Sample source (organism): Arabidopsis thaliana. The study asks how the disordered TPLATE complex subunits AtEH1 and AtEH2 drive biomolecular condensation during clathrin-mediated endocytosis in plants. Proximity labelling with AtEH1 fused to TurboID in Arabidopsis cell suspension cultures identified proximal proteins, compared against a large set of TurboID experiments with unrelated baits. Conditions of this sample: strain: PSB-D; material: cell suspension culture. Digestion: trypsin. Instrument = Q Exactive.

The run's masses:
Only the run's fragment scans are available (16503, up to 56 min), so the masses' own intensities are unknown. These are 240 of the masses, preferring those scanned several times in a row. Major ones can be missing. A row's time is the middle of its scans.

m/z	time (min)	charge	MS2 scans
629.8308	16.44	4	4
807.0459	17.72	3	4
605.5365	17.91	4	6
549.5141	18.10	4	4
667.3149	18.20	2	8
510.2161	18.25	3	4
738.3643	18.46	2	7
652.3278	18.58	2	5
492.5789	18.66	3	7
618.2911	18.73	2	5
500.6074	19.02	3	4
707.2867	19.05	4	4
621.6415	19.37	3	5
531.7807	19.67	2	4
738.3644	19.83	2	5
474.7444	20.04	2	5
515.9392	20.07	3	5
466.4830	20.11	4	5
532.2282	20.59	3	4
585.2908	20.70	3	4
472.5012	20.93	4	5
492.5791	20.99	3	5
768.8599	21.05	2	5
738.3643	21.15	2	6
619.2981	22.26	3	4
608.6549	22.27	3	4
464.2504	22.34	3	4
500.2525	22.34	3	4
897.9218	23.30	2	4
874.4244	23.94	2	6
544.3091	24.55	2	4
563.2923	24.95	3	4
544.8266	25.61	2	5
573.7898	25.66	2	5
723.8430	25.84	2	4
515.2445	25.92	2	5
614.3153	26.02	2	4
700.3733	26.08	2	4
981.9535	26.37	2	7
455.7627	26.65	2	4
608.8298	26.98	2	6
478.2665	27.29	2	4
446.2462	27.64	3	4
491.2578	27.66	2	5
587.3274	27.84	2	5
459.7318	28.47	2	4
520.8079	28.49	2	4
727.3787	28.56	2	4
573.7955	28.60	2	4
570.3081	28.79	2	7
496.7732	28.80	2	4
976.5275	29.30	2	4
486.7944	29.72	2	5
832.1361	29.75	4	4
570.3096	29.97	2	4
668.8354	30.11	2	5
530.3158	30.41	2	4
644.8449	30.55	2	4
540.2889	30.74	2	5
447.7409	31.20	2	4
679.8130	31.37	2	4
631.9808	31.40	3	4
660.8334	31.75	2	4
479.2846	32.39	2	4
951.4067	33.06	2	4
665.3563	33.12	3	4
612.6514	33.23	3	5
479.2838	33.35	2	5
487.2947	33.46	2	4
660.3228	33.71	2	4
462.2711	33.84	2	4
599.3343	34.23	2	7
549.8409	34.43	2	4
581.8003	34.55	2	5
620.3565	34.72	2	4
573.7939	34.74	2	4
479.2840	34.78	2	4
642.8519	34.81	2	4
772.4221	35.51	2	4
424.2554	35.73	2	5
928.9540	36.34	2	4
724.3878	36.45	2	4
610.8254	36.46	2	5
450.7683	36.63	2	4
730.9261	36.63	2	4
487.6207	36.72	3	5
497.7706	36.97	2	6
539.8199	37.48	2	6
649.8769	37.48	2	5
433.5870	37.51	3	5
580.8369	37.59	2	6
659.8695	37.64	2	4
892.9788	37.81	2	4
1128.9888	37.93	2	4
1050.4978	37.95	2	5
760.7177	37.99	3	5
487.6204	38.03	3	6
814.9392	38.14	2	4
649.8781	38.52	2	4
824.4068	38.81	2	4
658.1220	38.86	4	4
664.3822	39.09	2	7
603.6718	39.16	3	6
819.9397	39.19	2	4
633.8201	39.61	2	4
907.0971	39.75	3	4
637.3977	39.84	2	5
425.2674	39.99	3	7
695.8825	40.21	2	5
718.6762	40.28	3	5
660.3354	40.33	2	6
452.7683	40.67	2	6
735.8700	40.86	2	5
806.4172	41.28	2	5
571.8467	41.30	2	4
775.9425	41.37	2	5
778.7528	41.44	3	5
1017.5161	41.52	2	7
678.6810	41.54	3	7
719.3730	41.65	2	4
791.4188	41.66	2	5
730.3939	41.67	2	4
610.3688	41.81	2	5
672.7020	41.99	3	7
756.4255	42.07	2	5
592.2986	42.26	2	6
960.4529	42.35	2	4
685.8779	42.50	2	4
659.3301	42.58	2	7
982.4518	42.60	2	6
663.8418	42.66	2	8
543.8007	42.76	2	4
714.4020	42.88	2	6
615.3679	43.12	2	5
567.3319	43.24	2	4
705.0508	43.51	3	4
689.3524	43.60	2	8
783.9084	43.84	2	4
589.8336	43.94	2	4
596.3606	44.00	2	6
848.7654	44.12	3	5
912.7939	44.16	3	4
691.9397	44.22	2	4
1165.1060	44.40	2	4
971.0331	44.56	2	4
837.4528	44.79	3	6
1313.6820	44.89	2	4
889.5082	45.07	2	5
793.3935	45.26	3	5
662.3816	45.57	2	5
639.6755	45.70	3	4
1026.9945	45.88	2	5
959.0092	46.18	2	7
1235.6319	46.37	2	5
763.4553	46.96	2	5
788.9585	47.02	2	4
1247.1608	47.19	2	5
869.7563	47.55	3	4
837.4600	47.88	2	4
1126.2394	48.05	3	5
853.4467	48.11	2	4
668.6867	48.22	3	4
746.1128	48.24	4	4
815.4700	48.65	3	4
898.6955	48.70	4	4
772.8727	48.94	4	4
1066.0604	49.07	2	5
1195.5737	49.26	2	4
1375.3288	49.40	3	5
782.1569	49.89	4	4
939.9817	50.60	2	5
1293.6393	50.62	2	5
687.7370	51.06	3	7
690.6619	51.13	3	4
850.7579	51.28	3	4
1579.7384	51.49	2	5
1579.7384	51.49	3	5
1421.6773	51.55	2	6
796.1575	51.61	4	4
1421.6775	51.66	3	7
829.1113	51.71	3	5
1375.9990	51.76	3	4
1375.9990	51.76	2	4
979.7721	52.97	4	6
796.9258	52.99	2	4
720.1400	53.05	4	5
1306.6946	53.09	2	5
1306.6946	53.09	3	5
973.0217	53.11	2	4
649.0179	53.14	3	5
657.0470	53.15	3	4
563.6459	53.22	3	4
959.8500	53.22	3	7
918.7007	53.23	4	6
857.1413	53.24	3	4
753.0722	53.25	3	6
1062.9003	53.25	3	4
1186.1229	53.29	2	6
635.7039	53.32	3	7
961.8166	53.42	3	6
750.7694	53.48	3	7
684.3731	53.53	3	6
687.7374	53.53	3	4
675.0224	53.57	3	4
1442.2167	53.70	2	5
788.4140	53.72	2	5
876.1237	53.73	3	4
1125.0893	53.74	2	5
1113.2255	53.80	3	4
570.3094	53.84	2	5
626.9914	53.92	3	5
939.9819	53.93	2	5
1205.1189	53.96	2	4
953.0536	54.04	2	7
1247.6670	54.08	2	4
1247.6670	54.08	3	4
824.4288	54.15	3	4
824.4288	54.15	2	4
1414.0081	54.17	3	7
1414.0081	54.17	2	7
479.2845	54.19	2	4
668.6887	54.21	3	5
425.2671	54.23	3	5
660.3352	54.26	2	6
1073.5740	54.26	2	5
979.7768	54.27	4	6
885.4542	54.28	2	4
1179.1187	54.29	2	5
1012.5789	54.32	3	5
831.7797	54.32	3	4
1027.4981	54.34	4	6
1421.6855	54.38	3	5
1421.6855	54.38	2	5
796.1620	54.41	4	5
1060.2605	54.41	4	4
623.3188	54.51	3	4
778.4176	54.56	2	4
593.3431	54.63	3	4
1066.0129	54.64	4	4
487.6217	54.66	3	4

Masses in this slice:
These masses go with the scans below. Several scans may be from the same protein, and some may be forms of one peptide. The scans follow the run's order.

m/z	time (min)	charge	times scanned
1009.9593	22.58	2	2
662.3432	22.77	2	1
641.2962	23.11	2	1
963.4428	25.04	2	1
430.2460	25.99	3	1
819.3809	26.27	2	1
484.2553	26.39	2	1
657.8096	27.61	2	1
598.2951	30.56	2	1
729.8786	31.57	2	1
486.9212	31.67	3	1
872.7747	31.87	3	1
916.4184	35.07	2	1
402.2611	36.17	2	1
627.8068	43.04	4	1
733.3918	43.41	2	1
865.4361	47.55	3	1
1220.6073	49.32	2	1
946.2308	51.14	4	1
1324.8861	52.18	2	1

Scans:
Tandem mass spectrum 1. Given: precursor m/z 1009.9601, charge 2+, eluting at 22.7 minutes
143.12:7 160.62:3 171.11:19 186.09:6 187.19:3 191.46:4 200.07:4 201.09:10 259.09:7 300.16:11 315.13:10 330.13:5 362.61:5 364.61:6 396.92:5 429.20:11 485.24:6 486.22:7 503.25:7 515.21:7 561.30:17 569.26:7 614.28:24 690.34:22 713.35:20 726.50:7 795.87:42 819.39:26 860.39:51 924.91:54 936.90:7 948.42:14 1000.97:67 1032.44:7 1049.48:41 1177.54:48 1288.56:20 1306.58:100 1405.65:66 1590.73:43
Candidate peptides:
#1 VAEEGQVEQTEEEREEK (confident, 99%)
Protein: Eukaryotic translation initiation factor 4G (EIF4G, Q76E23)
Marked peaks:
143.12 7 a2
160.62 3 ?
171.11 19 b2
186.09 6 int. GQ
187.19 3 ?
191.46 4 ?
200.07 4 ?
201.09 10 int. AE
259.09 7 int. EE
300.16 11 b3
315.13 10 int. EGQ
330.13 5 int. AEE
362.61 5 ?
364.61 6 ?
396.92 5 ?
429.20 11 b4
485.24 6 int. QVEQ
486.22 7 b5
503.25 7 ?
515.21 7 ?
561.30 17 y4
569.26 7 ?
614.28 24 b6
690.34 22 y5
713.35 20 b7
726.50 7 ?
795.87 42 y13(2+)
819.39 26 y6
860.39 51 y14(2+)
924.91 54 y15(2+)
936.90 7 ?
948.42 14 y7
1000.97 67 p-H2O(2+)
1032.44 7 ?
1049.48 41 y8
1177.54 48 y9
1288.56 20 y10-H2O
1306.58 100 y10
1405.65 66 y11
1590.73 43 y13

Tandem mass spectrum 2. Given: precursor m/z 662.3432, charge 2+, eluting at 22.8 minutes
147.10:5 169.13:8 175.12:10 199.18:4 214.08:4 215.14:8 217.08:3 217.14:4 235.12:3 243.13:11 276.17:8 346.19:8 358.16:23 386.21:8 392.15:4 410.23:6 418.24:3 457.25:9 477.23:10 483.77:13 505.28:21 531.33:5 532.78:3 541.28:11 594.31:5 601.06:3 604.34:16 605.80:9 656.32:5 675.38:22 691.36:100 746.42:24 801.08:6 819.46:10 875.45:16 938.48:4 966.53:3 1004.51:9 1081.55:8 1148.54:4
Candidate peptides:
#1 IEN(deam)FKPHAPNR (confident, 99%)
Protein: Eukaryotic translation initiation factor 4G (EIF4G, Q76E23)
Marked peaks:
147.10 5 ?
169.13 8 ?
175.12 10 y1
199.18 4 ?
214.08 4 ?
215.14 8 a2
217.08 3 ?
217.14 4 ?
235.12 3 int. PH
243.13 11 b2
276.17 8 int. FK
346.19 8 y6(2+)
358.16 23 b3
386.21 8 y3
392.15 4 int. EN(deam)F
410.23 6 y7(2+)
418.24 3 ?
457.25 9 y4
477.23 10 ?
483.77 13 y8(2+)
505.28 21 ?
531.33 5 ?
532.78 3 ?
541.28 11 y9(2+)
594.31 5 y5
601.06 3 ?
604.34 16 ?
605.80 9 y10(2+)
656.32 5 ?
675.38 22 ?
691.36 100 y6
746.42 24 ?
801.08 6 ?
819.46 10 y7
875.45 16 ?
938.48 4 b8
966.53 3 y8
1004.51 9 ?
1081.55 8 y9
1148.54 4 ?

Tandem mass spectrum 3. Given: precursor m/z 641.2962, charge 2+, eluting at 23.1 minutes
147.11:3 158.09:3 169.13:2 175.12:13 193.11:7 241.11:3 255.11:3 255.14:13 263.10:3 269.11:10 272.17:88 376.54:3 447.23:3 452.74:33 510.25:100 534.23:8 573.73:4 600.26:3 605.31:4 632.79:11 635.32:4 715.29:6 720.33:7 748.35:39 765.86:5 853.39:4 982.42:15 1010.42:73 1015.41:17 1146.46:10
Candidate peptides:
#1 FDDRPSYEPR (confident, 99%)
Protein: Eukaryotic translation initiation factor 4G (EIF4G, Q76E23)
Marked peaks:
147.11 3 ?
158.09 3 y1-NH3
169.13 2 ?
175.12 13 y1
193.11 7 ?
241.11 3 ?
255.11 3 ?
255.14 13 y2-NH3
263.10 3 b2
269.11 10 ?
272.17 88 y2
376.54 3 ?
447.23 3 ?
452.74 33 y7(2+)
510.25 100 y8(2+)
534.23 8 b4
573.73 4 ?
600.26 3 ?
605.31 4 ?
632.79 11 ?
635.32 4 ?
715.29 6 ?
720.33 7 ?
748.35 39 ?
765.86 5 ?
853.39 4 ?
982.42 15 a8
1010.42 73 b8
1015.41 17 ?
1146.46 10 ?
Looks chimeric with: HMYHDMYMR, charge 2, m/z 642.26; its peaks: b2 269.11, y4 600.26, y5 715.29, y7 1015.41, y8 1146.46

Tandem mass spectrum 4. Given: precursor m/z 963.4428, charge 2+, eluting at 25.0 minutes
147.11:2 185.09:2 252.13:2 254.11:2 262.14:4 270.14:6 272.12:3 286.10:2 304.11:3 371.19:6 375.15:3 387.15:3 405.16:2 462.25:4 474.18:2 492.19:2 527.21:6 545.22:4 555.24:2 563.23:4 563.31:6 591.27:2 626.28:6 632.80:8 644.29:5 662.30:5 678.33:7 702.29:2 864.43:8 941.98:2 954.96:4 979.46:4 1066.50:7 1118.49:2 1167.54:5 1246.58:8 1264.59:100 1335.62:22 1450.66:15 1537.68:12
Candidate peptides:
#1 VSTTSDAPTSDSVDTSIDK (confident, 99%)
Protein: Eukaryotic translation initiation factor 4G (EIF4G, Q76E23)
Marked peaks:
147.11 2 y1
185.09 2 ?
252.13 2 ?
254.11 2 ?
262.14 4 y2
270.14 6 b3-H2O
272.12 3 ?
286.10 2 int. TSD-H2O
304.11 3 int. TSD
371.19 6 b4-H2O
375.15 3 int. TSDA
387.15 3 ?
405.16 2 int. TTSD
462.25 4 y4
474.18 2 ?
492.19 2 ?
527.21 6 ?
545.22 4 ?
555.24 2 ?
563.23 4 ?
563.31 6 y5
591.27 2 b6
626.28 6 ?
632.80 8 y12(2+)
644.29 5 b7-H2O
662.30 5 b7
678.33 7 y6
702.29 2 ?
864.43 8 y8
941.98 2 ?
954.96 4 ?
979.46 4 y9
1066.50 7 y10
1118.49 2 ?
1167.54 5 y11
1246.58 8 y12-H2O
1264.59 100 y12
1335.62 22 y13
1450.66 15 y14
1537.68 12 y15

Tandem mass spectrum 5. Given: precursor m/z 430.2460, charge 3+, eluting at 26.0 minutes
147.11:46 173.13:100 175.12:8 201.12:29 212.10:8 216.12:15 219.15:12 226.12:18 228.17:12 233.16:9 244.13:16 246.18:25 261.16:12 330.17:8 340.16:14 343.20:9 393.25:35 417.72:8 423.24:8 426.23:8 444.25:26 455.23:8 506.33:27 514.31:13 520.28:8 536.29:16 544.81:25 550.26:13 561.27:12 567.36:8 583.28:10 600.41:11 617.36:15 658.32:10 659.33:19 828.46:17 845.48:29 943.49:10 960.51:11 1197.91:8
Candidate peptides:
#1 TVKDPNQLFVK (confident, 99%)
Protein: DEAD-box ATP-dependent RNA helicase 38 (RH38, Q93ZG7)
Marked peaks:
147.11 46 y1
173.13 100 a2
175.12 8 ?
201.12 29 b2
212.10 8 int. PN
216.12 15 ?
219.15 12 ?
226.12 18 ?
228.17 12 y2-H2O
233.16 9 int. LF-CO
244.13 16 int. KD
246.18 25 y2
261.16 12 int. LF
330.17 8 ?
340.16 14 int. PNQ
343.20 9 int. VKD
393.25 35 y3
417.72 8 ?
423.24 8 y7(2+)
426.23 8 b4-H2O
444.25 26 b4
455.23 8 int. KDPN
506.33 27 y4
514.31 13 ?
520.28 8 ?
536.29 16 y9-NH3(2+)
544.81 25 y9(2+)
550.26 13 ?
561.27 12 ?
567.36 8 ?
583.28 10 ?
600.41 11 ?
617.36 15 y5-NH3
658.32 10 ?
659.33 19 ?
828.46 17 y7-NH3
845.48 29 y7
943.49 10 y8-NH3
960.51 11 y8
1197.91 8 ?

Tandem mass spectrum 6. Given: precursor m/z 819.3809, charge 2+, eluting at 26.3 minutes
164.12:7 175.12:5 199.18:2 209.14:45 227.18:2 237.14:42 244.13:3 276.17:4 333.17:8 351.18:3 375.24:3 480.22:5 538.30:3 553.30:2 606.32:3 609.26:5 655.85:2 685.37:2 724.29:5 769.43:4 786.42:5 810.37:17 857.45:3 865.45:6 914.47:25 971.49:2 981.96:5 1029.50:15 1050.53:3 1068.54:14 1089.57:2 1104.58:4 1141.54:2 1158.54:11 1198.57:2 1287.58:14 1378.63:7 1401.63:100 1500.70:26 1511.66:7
Candidate peptides:
#1 HVNEEDGATFYVTR (confident, 99%)
Protein: Uncharacterized protein T12C14_230 (T12C14_230, Q9LZN7)
Marked peaks:
164.12 7 ?
175.12 5 y1
199.18 2 ?
209.14 45 a2
227.18 2 ?
237.14 42 b2
244.13 3 ?
276.17 4 y2
333.17 8 b3-H2O
351.18 3 b3
375.24 3 y3
480.22 5 b4
538.30 3 y4
553.30 2 ?
606.32 3 ?
609.26 5 b5
655.85 2 ?
685.37 2 y5
724.29 5 b6
769.43 4 ?
786.42 5 y6
810.37 17 p-H2O(2+)
857.45 3 y7
865.45 6 ?
914.47 25 y8
971.49 2 ?
981.96 5 ?
1029.50 15 y9
1050.53 3 ?
1068.54 14 ?
1089.57 2 ?
1104.58 4 ?
1141.54 2 ?
1158.54 11 y10
1198.57 2 ?
1287.58 14 y11
1378.63 7 ?
1401.63 100 y12
1500.70 26 y13
1511.66 7 ?

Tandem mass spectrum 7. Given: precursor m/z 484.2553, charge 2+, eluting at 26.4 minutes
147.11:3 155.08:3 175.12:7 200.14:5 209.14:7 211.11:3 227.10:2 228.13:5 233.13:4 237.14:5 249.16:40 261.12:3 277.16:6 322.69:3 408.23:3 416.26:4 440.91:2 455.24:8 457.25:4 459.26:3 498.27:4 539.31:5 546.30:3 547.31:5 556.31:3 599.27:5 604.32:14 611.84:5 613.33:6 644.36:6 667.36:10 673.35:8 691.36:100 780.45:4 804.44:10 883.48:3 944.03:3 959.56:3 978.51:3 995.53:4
Candidate peptides:
#1 YLSGMGIAR (confident, 99%)
Protein: Hypersensitive-induced response protein 2 (HIR2, Q9CAR7)
Marked peaks:
147.11 3 ?
155.08 3 ?
175.12 7 y1
200.14 5 ?
209.14 7 ?
211.11 3 ?
227.10 2 ?
228.13 5 ?
233.13 4 ?
237.14 5 ?
249.16 40 a2
261.12 3 ?
277.16 6 b2
322.69 3 ?
408.23 3 ?
416.26 4 y4
440.91 2 ?
455.24 8 ?
457.25 4 ?
459.26 3 ?
498.27 4 ?
539.31 5 ?
546.30 3 ?
547.31 5 y5
556.31 3 ?
599.27 5 ?
604.32 14 y6
611.84 5 ?
613.33 6 ?
644.36 6 ?
667.36 10 ?
673.35 8 y7-H2O
691.36 100 y7
780.45 4 ?
804.44 10 y8
883.48 3 ?
944.03 3 ?
959.56 3 ?
978.51 3 ?
995.53 4 ?

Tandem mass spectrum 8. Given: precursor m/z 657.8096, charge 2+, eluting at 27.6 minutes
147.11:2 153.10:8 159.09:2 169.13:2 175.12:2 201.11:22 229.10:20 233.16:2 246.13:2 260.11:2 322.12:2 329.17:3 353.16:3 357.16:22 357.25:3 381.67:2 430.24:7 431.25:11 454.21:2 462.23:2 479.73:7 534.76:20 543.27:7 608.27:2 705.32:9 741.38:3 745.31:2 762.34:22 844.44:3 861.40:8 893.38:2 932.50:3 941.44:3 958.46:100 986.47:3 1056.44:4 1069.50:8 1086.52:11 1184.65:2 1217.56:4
Candidate peptides:
#1 PMQPVGPMGGMGR (confident, 99%)
Protein: Eukaryotic translation initiation factor 4G (EIF4G, Q76E23)
Marked peaks:
147.11 2 ?
153.10 8 ?
159.09 2 ?
169.13 2 ?
175.12 2 y1
201.11 22 ?
229.10 20 b2
233.16 2 ?
246.13 2 ?
260.11 2 int. MQ
322.12 2 ?
329.17 3 a3
353.16 3 y7(2+)
357.16 22 b3
357.25 3 ?
381.67 2 y8(2+)
430.24 7 ?
431.25 11 ?
454.21 2 b4
462.23 2 ?
479.73 7 y10(2+)
534.76 20 ?
543.27 7 ?
608.27 2 y6
705.32 9 y7
741.38 3 ?
745.31 2 y8-NH3
762.34 22 y8
844.44 3 ?
861.40 8 y9
893.38 2 ?
932.50 3 ?
941.44 3 y10-NH3
958.46 100 y10
986.47 3 ?
1056.44 4 ?
1069.50 8 y11-NH3
1086.52 11 y11
1184.65 2 ?
1217.56 4 y12

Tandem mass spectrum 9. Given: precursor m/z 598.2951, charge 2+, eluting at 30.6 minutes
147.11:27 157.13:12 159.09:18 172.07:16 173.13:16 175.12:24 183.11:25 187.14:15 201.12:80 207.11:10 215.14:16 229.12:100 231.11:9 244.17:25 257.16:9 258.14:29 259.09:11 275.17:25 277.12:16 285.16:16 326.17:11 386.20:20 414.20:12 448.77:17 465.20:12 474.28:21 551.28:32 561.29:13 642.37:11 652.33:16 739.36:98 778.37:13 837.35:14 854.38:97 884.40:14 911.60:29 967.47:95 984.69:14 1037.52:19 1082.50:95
Candidate peptides:
#1 LDLDSTFEQK (confident, 99%)
Protein: Hypersensitive-induced response protein 2 (HIR2, Q9CAR7)
Marked peaks:
147.11 27 y1
157.13 12 ?
159.09 18 ?
172.07 16 ?
173.13 16 ?
175.12 24 ?
183.11 25 ?
187.14 15 ?
201.12 80 a2
207.11 10 ?
215.14 16 ?
229.12 100 b2
231.11 9 ?
244.17 25 ?
257.16 9 y2-H2O
258.14 29 y2-NH3
259.09 11 ?
275.17 25 y2
277.12 16 int. FE
285.16 16 ?
326.17 11 ?
386.20 20 y3-H2O
414.20 12 ?
448.77 17 ?
465.20 12 int. STFE
474.28 21 ?
551.28 32 y4
561.29 13 ?
642.37 11 ?
652.33 16 y5
739.36 98 y6
778.37 13 ?
837.35 14 y7-NH3
854.38 97 y7
884.40 14 ?
911.60 29 ?
967.47 95 y8
984.69 14 ?
1037.52 19 ?
1082.50 95 y9

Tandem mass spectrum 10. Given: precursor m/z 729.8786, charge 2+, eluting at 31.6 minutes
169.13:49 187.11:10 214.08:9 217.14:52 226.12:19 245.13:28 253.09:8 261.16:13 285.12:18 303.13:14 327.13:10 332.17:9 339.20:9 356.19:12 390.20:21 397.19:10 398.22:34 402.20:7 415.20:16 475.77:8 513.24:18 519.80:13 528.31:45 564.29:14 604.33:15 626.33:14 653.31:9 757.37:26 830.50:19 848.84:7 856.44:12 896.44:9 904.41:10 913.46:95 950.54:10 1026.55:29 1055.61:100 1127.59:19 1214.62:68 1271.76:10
Candidate peptides:
#1 LMSTIGVMIDHNK (confident, 99%)
Protein: Eukaryotic translation initiation factor 4G (EIF4G, Q76E23)
Marked peaks:
169.13 49 ?
187.11 10 ?
214.08 9 ?
217.14 52 a2
226.12 19 ?
245.13 28 b2
253.09 8 int. DH
261.16 13 y2
285.12 18 ?
303.13 14 ?
327.13 10 ?
332.17 9 b3
339.20 9 ?
356.19 12 ?
390.20 21 ?
397.19 10 ?
398.22 34 y3
402.20 7 ?
415.20 16 b4-H2O
475.77 8 ?
513.24 18 y4
519.80 13 ?
528.31 45 ?
564.29 14 ?
604.33 15 ?
626.33 14 y5
653.31 9 ?
757.37 26 y6
830.50 19 ?
848.84 7 ?
856.44 12 y7
896.44 9 y8-NH3
904.41 10 ?
913.46 95 y8
950.54 10 ?
1026.55 29 y9
1055.61 100 ?
1127.59 19 y10
1214.62 68 y11
1271.76 10 ?
Looks chimeric with: VSGSAPQLITIGADK, charge 2, m/z 728.90; its peaks: b2 187.11, y4 390.20, b5 402.20, y6 604.33, y8 830.50, y10 1055.61

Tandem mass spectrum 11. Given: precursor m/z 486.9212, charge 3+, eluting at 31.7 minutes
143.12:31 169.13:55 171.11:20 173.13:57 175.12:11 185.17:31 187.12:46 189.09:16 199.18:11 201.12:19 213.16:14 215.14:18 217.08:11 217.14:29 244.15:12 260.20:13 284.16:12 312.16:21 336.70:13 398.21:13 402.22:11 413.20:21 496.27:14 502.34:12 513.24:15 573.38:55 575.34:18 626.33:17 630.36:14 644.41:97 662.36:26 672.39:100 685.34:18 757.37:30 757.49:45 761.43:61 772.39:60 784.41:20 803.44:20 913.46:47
The same neutral mass as scan 10, in a different charge state and at about the same time. Recurring here: scan 10's y3, y4, y5, y6 and y8.
Candidate peptides:
#1 LMSTIGVMIDHNK (probable, 90%)
Protein: Eukaryotic translation initiation factor 4G (EIF4G, Q76E23)
Marked peaks:
143.12 31 ?
169.13 55 ?
171.11 20 ?
173.13 57 ?
175.12 11 ?
185.17 31 ?
187.12 46 ?
189.09 16 ?
199.18 11 ?
201.12 19 ?
213.16 14 ?
215.14 18 ?
217.08 11 ?
217.14 29 a2
244.15 12 ?
260.20 13 ?
284.16 12 ?
312.16 21 ?
336.70 13 ?
398.21 13 y3
402.22 11 ?
413.20 21 ?
496.27 14 ?
502.34 12 ?
513.24 15 y4
573.38 55 ?
575.34 18 ?
626.33 17 y5
630.36 14 ?
644.41 97 ?
662.36 26 ?
672.39 100 ?
685.34 18 ?
757.37 30 y6
757.49 45 ?
761.43 61 ?
772.39 60 ?
784.41 20 ?
803.44 20 ?
913.46 47 y8

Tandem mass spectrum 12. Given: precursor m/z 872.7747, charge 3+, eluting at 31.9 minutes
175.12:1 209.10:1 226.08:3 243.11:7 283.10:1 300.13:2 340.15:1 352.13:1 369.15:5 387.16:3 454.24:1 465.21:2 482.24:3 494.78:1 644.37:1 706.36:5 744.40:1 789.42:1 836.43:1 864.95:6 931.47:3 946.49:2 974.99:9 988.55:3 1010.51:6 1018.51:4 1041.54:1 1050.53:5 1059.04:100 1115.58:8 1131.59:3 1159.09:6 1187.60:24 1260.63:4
Candidate peptides:
#1 NQGSLPAGYGGNVGFRPGQGGNSGVLR (probable, 90%)
Protein: Eukaryotic translation initiation factor 4G (EIF4G, Q76E23)
Marked peaks:
175.12 1 y1
209.10 1 ?
226.08 3 b2-NH3
243.11 7 b2
283.10 1 b3-NH3
300.13 2 b3
340.15 1 ?
352.13 1 ?
369.15 5 b4-H2O
387.16 3 b4
454.24 1 ?
465.21 2 ?
482.24 3 b5-H2O
494.78 1 ?
644.37 1 ?
706.36 5 ?
744.40 1 ?
789.42 1 ?
836.43 1 y17(2+)
864.95 6 y18(2+)
931.47 3 ?
946.49 2 y19(2+)
974.99 9 y20(2+)
988.55 3 ?
1010.51 6 y21(2+)
1018.51 4 ?
1041.54 1 y11
1050.53 5 y22-NH3(2+)
1059.04 100 y22(2+)
1115.58 8 y23(2+)
1131.59 3 ?
1159.09 6 y24(2+)
1187.60 24 y25(2+)
1260.63 4 ?

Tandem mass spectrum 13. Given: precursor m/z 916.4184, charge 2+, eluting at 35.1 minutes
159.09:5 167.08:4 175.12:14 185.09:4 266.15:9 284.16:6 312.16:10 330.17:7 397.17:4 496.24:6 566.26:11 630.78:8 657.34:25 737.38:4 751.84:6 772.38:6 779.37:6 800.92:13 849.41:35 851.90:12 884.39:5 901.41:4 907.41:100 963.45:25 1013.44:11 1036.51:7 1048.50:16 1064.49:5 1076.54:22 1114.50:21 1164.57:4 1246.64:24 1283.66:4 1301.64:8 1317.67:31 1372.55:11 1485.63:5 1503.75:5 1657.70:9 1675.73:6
Candidate peptides:
#1 ESLLEETEEDYYRR (confident, 99%)
Protein: Uncharacterized protein T12C14_230 (T12C14_230, Q9LZN7)
Marked peaks:
159.09 5 ?
167.08 4 ?
175.12 14 y1
185.09 4 ?
266.15 9 ?
284.16 6 ?
312.16 10 b3-H2O
330.17 7 b3
397.17 4 ?
496.24 6 ?
566.26 11 y8(2+)
630.78 8 y9(2+)
657.34 25 y4
737.38 4 ?
751.84 6 y11(2+)
772.38 6 y5
779.37 6 ?
800.92 13 ?
849.41 35 ?
851.90 12 y13(2+)
884.39 5 y6-NH3
901.41 4 y6
907.41 100 p-H2O(2+)
963.45 25 ?
1013.44 11 y7-NH3
1036.51 7 ?
1048.50 16 ?
1064.49 5 ?
1076.54 22 ?
1114.50 21 ?
1164.57 4 ?
1246.64 24 ?
1283.66 4 ?
1301.64 8 ?
1317.67 31 ?
1372.55 11 y10-NH3
1485.63 5 y11-NH3
1503.75 5 ?
1657.70 9 b13
1675.73 6 ?
Looks chimeric with: GADSWMAVESHAAEHQASVNAFSNAR, charge 3, m/z 915.08; its peaks: y7 779.37, y10 1036.51, y11 1164.57, y12 1301.64

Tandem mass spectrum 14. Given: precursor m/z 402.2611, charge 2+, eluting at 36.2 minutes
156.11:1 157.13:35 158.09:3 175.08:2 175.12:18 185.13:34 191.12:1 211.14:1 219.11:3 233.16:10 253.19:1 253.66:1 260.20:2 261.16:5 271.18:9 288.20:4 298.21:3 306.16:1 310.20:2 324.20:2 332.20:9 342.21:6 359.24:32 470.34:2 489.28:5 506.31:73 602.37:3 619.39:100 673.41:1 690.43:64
Candidate peptides:
#1 LALFALR (confident, 99%)
Protein: Uncharacterized protein T12C14_230 (T12C14_230, Q9LZN7)
Marked peaks:
156.11 1 ?
157.13 35 a2
158.09 3 y1-NH3
175.08 2 ?
175.12 18 y1
185.13 34 b2
191.12 1 int. FA-CO
211.14 1 ?
219.11 3 int. FA
233.16 10 int. LF-CO
253.19 1 ?
253.66 1 y4(2+)
260.20 2 ?
261.16 5 int. LF
271.18 9 y2-NH3
288.20 4 y2
298.21 3 b3
306.16 1 ?
310.20 2 y5(2+)
324.20 2 ?
332.20 9 int. ALF
342.21 6 y3-NH3
359.24 32 y3
470.34 2 ?
489.28 5 y4-NH3
506.31 73 y4
602.37 3 y5-NH3
619.39 100 y5
673.41 1 y6-NH3
690.43 64 y6

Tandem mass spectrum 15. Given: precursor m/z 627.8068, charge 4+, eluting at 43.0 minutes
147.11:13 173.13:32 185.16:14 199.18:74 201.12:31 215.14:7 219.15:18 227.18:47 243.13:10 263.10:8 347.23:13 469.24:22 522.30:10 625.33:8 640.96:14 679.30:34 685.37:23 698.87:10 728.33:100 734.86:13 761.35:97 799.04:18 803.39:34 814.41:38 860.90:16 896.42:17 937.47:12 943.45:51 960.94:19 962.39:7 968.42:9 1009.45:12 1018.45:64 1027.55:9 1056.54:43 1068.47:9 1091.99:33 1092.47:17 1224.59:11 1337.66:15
Candidate peptides:
#1 ILVFDEADHMLATDGFRDDSLK (confident, 99%)
Protein: DEAD-box ATP-dependent RNA helicase 38 (RH38, Q93ZG7)
Marked peaks:
147.11 13 y1
173.13 32 int. SL-CO
185.16 14 ?
199.18 74 a2
201.12 31 int. SL
215.14 7 ?
219.15 18 ?
227.18 47 b2
243.13 10 ?
263.10 8 int. FD
347.23 13 y3
469.24 22 y8(2+)
522.30 10 ?
625.33 8 ?
640.96 14 y17(3+)
679.30 34 y18(3+)
685.37 23 ?
698.87 10 ?
728.33 100 y19(3+)
734.86 13 y13(2+)
761.35 97 y20(3+)
799.04 18 y21(3+)
803.39 34 y14(2+)
814.41 38 ?
860.90 16 y15(2+)
896.42 17 y16(2+)
937.47 12 y8
943.45 51 ?
960.94 19 y17(2+)
962.39 7 ?
968.42 9 ?
1009.45 12 y18-H2O(2+)
1018.45 64 y18(2+)
1027.55 9 ?
1056.54 43 ?
1068.47 9 ?
1091.99 33 y19(2+)
1092.47 17 ?
1224.59 11 y11
1337.66 15 y12

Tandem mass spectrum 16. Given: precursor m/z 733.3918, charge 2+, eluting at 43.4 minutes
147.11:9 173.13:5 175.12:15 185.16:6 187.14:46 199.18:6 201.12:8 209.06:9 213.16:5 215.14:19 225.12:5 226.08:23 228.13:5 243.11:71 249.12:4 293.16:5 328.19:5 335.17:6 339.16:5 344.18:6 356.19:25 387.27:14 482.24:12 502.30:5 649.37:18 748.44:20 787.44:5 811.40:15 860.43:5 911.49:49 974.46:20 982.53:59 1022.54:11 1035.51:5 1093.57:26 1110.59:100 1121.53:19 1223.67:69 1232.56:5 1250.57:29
Candidate peptides:
#1 NQIQAYVFDVIR (confident, 99%)
Protein: Hypersensitive-induced response protein 2 (HIR2, Q9CAR7)
Marked peaks:
147.11 9 ?
173.13 5 ?
175.12 15 y1
185.16 6 int. VI-CO
187.14 46 ?
199.18 6 ?
201.12 8 ?
209.06 9 ?
213.16 5 int. VI
215.14 19 ?
225.12 5 ?
226.08 23 b2-NH3
228.13 5 ?
243.11 71 b2
249.12 4 ?
293.16 5 ?
328.19 5 int. DVI
335.17 6 ?
339.16 5 b3-NH3
344.18 6 ?
356.19 25 b3
387.27 14 y3
482.24 12 ?
502.30 5 y4
649.37 18 y5
748.44 20 y6
787.44 5 ?
811.40 15 ?
860.43 5 ?
911.49 49 y7
974.46 20 ?
982.53 59 y8
1022.54 11 ?
1035.51 5 ?
1093.57 26 y9-NH3
1110.59 100 y9
1121.53 19 ?
1223.67 69 y10
1232.56 5 ?
1250.57 29 ?
Looks chimeric with: TIEFYTEVFGMK, charge 2, m/z 732.86; its peaks: y1 147.11, b2 215.14, y3 335.17, b3 344.18, y4 482.24, y7 811.40, y8 974.46, y9 1121.53, y10 1250.57

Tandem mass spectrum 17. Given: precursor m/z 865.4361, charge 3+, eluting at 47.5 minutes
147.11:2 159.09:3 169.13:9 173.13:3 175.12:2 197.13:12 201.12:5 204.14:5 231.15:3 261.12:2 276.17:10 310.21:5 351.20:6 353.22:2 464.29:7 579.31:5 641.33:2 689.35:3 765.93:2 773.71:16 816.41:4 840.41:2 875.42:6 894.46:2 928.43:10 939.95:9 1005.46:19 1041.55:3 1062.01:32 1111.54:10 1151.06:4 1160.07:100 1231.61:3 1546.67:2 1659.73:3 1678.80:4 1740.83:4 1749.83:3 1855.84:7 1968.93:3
Candidate peptides:
#1 FKPVIMEAWDEDRDALVDLFGK (confident, 99%)
Protein: Ribosomal RNA small subunit methyltransferase G (At2g45990, A0A178W200)
Marked peaks:
147.11 2 y1
159.09 3 immonium W
169.13 9 int. PV-CO
173.13 3 ?
175.12 2 ?
197.13 12 int. PV
201.12 5 ?
204.14 5 y2
231.15 3 ?
261.12 2 ?
276.17 10 b2
310.21 5 int. PVI
351.20 6 y3
353.22 2 ?
464.29 7 y4
579.31 5 y5
641.33 2 int. PVIMEA
689.35 3 y12(2+)
765.93 2 ?
773.71 16 y20(3+)
816.41 4 y21(3+)
840.41 2 ?
875.42 6 y15(2+)
894.46 2 ?
928.43 10 ?
939.95 9 y16(2+)
1005.46 19 y17(2+)
1041.55 3 ?
1062.01 32 y18(2+)
1111.54 10 y19(2+)
1151.06 4 y20-H2O(2+)
1160.07 100 y20(2+)
1231.61 3 ?
1546.67 2 ?
1659.73 3 ?
1678.80 4 y14
1740.83 4 ?
1749.83 3 y15
1855.84 7 ?
1968.93 3 ?

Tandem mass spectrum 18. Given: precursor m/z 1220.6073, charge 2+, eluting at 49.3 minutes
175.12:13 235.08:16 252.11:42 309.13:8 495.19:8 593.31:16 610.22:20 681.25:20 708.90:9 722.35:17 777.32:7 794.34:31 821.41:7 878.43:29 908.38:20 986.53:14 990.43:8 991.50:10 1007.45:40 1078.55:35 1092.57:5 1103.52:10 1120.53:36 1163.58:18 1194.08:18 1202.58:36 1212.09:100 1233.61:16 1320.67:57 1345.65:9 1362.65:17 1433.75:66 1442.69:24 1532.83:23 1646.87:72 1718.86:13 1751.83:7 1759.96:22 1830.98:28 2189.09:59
Candidate peptides:
#1 NHGGEDAINVIIESLGVESSMIR (confident, 99%)
Protein: Uncharacterized protein T12C14_230 (T12C14_230, Q9LZN7)
Marked peaks:
175.12 13 y1
235.08 16 b2-NH3
252.11 42 b2
309.13 8 b3
495.19 8 b5
593.31 16 y5
610.22 20 b6
681.25 20 b7
708.90 9 ?
722.35 17 y6
777.32 7 b8-NH3
794.34 31 b8
821.41 7 y7
878.43 29 y8
908.38 20 b9
986.53 14 ?
990.43 8 b10-NH3
991.50 10 ?
1007.45 40 b10
1078.55 35 y10
1092.57 5 ?
1103.52 10 ?
1120.53 36 b11
1163.58 18 y22(2+)
1194.08 18 ?
1202.58 36 ?
1212.09 100 p-NH3(2+)
1233.61 16 b12
1320.67 57 y12
1345.65 9 ?
1362.65 17 b13
1433.75 66 y13
1442.69 24 ?
1532.83 23 y14
1646.87 72 y15
1718.86 13 b17
1751.83 7 ?
1759.96 22 y16
1830.98 28 y17
2189.09 59 y21

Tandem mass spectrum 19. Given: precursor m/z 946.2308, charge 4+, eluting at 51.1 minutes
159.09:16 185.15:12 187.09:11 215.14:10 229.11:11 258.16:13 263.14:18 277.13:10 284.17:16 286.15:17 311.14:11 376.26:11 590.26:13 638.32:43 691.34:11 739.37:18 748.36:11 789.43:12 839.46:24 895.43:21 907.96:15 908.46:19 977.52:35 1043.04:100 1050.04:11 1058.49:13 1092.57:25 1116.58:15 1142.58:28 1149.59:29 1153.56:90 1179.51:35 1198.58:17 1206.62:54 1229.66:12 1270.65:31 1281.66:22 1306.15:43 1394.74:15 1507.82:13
Candidate peptides:
#1 VWSEVFFYLAQNNVMFEGILLKPSMVTPGAEHK (confident, 99%)
Protein: Fructose-bisphosphate aldolase 3, chloroplastic (FBA3, Q9ZU52)
Marked peaks:
159.09 16 immonium W
185.15 12 ?
187.09 11 ?
215.14 10 ?
229.11 11 ?
258.16 13 a2
263.14 18 ?
277.13 10 ?
284.17 16 y2
286.15 17 b2
311.14 11 int. FY
376.26 11 ?
590.26 13 ?
638.32 43 y6
691.34 11 ?
739.37 18 y7
748.36 11 b6
789.43 12 ?
839.46 24 y16(2+)
895.43 21 b7
907.96 15 ?
908.46 19 ?
977.52 35 y18(2+)
1043.04 100 y19(2+)
1050.04 11 ?
1058.49 13 b8
1092.57 25 y20(2+)
1116.58 15 ?
1142.58 28 ?
1149.59 29 y21(2+)
1153.56 90 y11
1179.51 35 ?
1198.58 17 ?
1206.62 54 y22(2+)
1229.66 12 ?
1270.65 31 y23(2+)
1281.66 22 y12
1306.15 43 y24(2+)
1394.74 15 y13
1507.82 13 y14

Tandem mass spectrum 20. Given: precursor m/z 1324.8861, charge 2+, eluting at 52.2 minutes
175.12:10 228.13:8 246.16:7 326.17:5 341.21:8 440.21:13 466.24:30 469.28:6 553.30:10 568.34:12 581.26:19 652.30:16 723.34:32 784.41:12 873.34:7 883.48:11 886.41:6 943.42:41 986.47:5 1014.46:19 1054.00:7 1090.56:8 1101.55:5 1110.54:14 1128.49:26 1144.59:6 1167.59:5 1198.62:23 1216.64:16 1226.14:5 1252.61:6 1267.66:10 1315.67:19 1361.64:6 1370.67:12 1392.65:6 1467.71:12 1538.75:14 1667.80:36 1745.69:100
Candidate peptides: not identified

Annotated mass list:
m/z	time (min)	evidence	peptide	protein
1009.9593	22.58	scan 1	VAEEGQVEQTEEEREEK	EIF4G
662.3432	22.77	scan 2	IEN(deam)FKPHAPNR	EIF4G
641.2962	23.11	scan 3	FDDRPSYEPR	EIF4G
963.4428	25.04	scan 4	VSTTSDAPTSDSVDTSIDK	EIF4G
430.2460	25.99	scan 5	TVKDPNQLFVK	RH38
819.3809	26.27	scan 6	HVNEEDGATFYVTR	Uncharacterized protein T12C14_230 (Q9LZN7)
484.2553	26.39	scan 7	YLSGMGIAR	HIR2
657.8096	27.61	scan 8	PMQPVGPMGGMGR	EIF4G
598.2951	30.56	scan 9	LDLDSTFEQK	HIR2
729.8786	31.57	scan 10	LMSTIGVMIDHNK	EIF4G
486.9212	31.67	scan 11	LMSTIGVMIDHNK	EIF4G
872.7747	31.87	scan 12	NQGSLPAGYGGNVGFRPGQGGNSGVLR	EIF4G
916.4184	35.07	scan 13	ESLLEETEEDYYRR	Uncharacterized protein T12C14_230 (Q9LZN7)
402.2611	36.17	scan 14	LALFALR	Uncharacterized protein T12C14_230 (Q9LZN7)
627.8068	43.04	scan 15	ILVFDEADHMLATDGFRDDSLK	RH38
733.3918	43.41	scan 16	NQIQAYVFDVIR	HIR2
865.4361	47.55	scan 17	FKPVIMEAWDEDRDALVDLFGK	Ribosomal RNA small subunit methyltransferase G (A0A178W200)
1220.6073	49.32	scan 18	NHGGEDAINVIIESLGVESSMIR	Uncharacterized protein T12C14_230 (Q9LZN7)
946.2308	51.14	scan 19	VWSEVFFYLAQNNVMFEGILLKPSMVTPGAEHK	FBA3
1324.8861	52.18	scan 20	unassigned	-

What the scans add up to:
- Scans 1, 2, 3, 4, 8, 10, 11 and 12: 7 peptides of Eukaryotic translation initiation factor 4G (EIF4G, Q76E23). These scans cover residues 678-696, 996-1022, 1034-1046, 1198-1214, 1268-1280, 1403-1412 and 1709-1719 of its 1727 residues.
- Scans 5 and 15: 2 peptides of DEAD-box ATP-dependent RNA helicase 38 (RH38, Q93ZG7). These scans cover residues 241-262 and 294-304 of its 496 residues.
- Scans 6, 13, 14 and 18: 4 peptides of Uncharacterized protein T12C14_230 (T12C14_230, Q9LZN7). These scans cover residues 171-184 and 213-256 of its 342 residues.
- Scans 7, 9 and 16: 3 peptides of Hypersensitive-induced response protein 2 (HIR2, Q9CAR7). These scans cover residues 95-106, 112-121 and 197-205 of its 286 residues.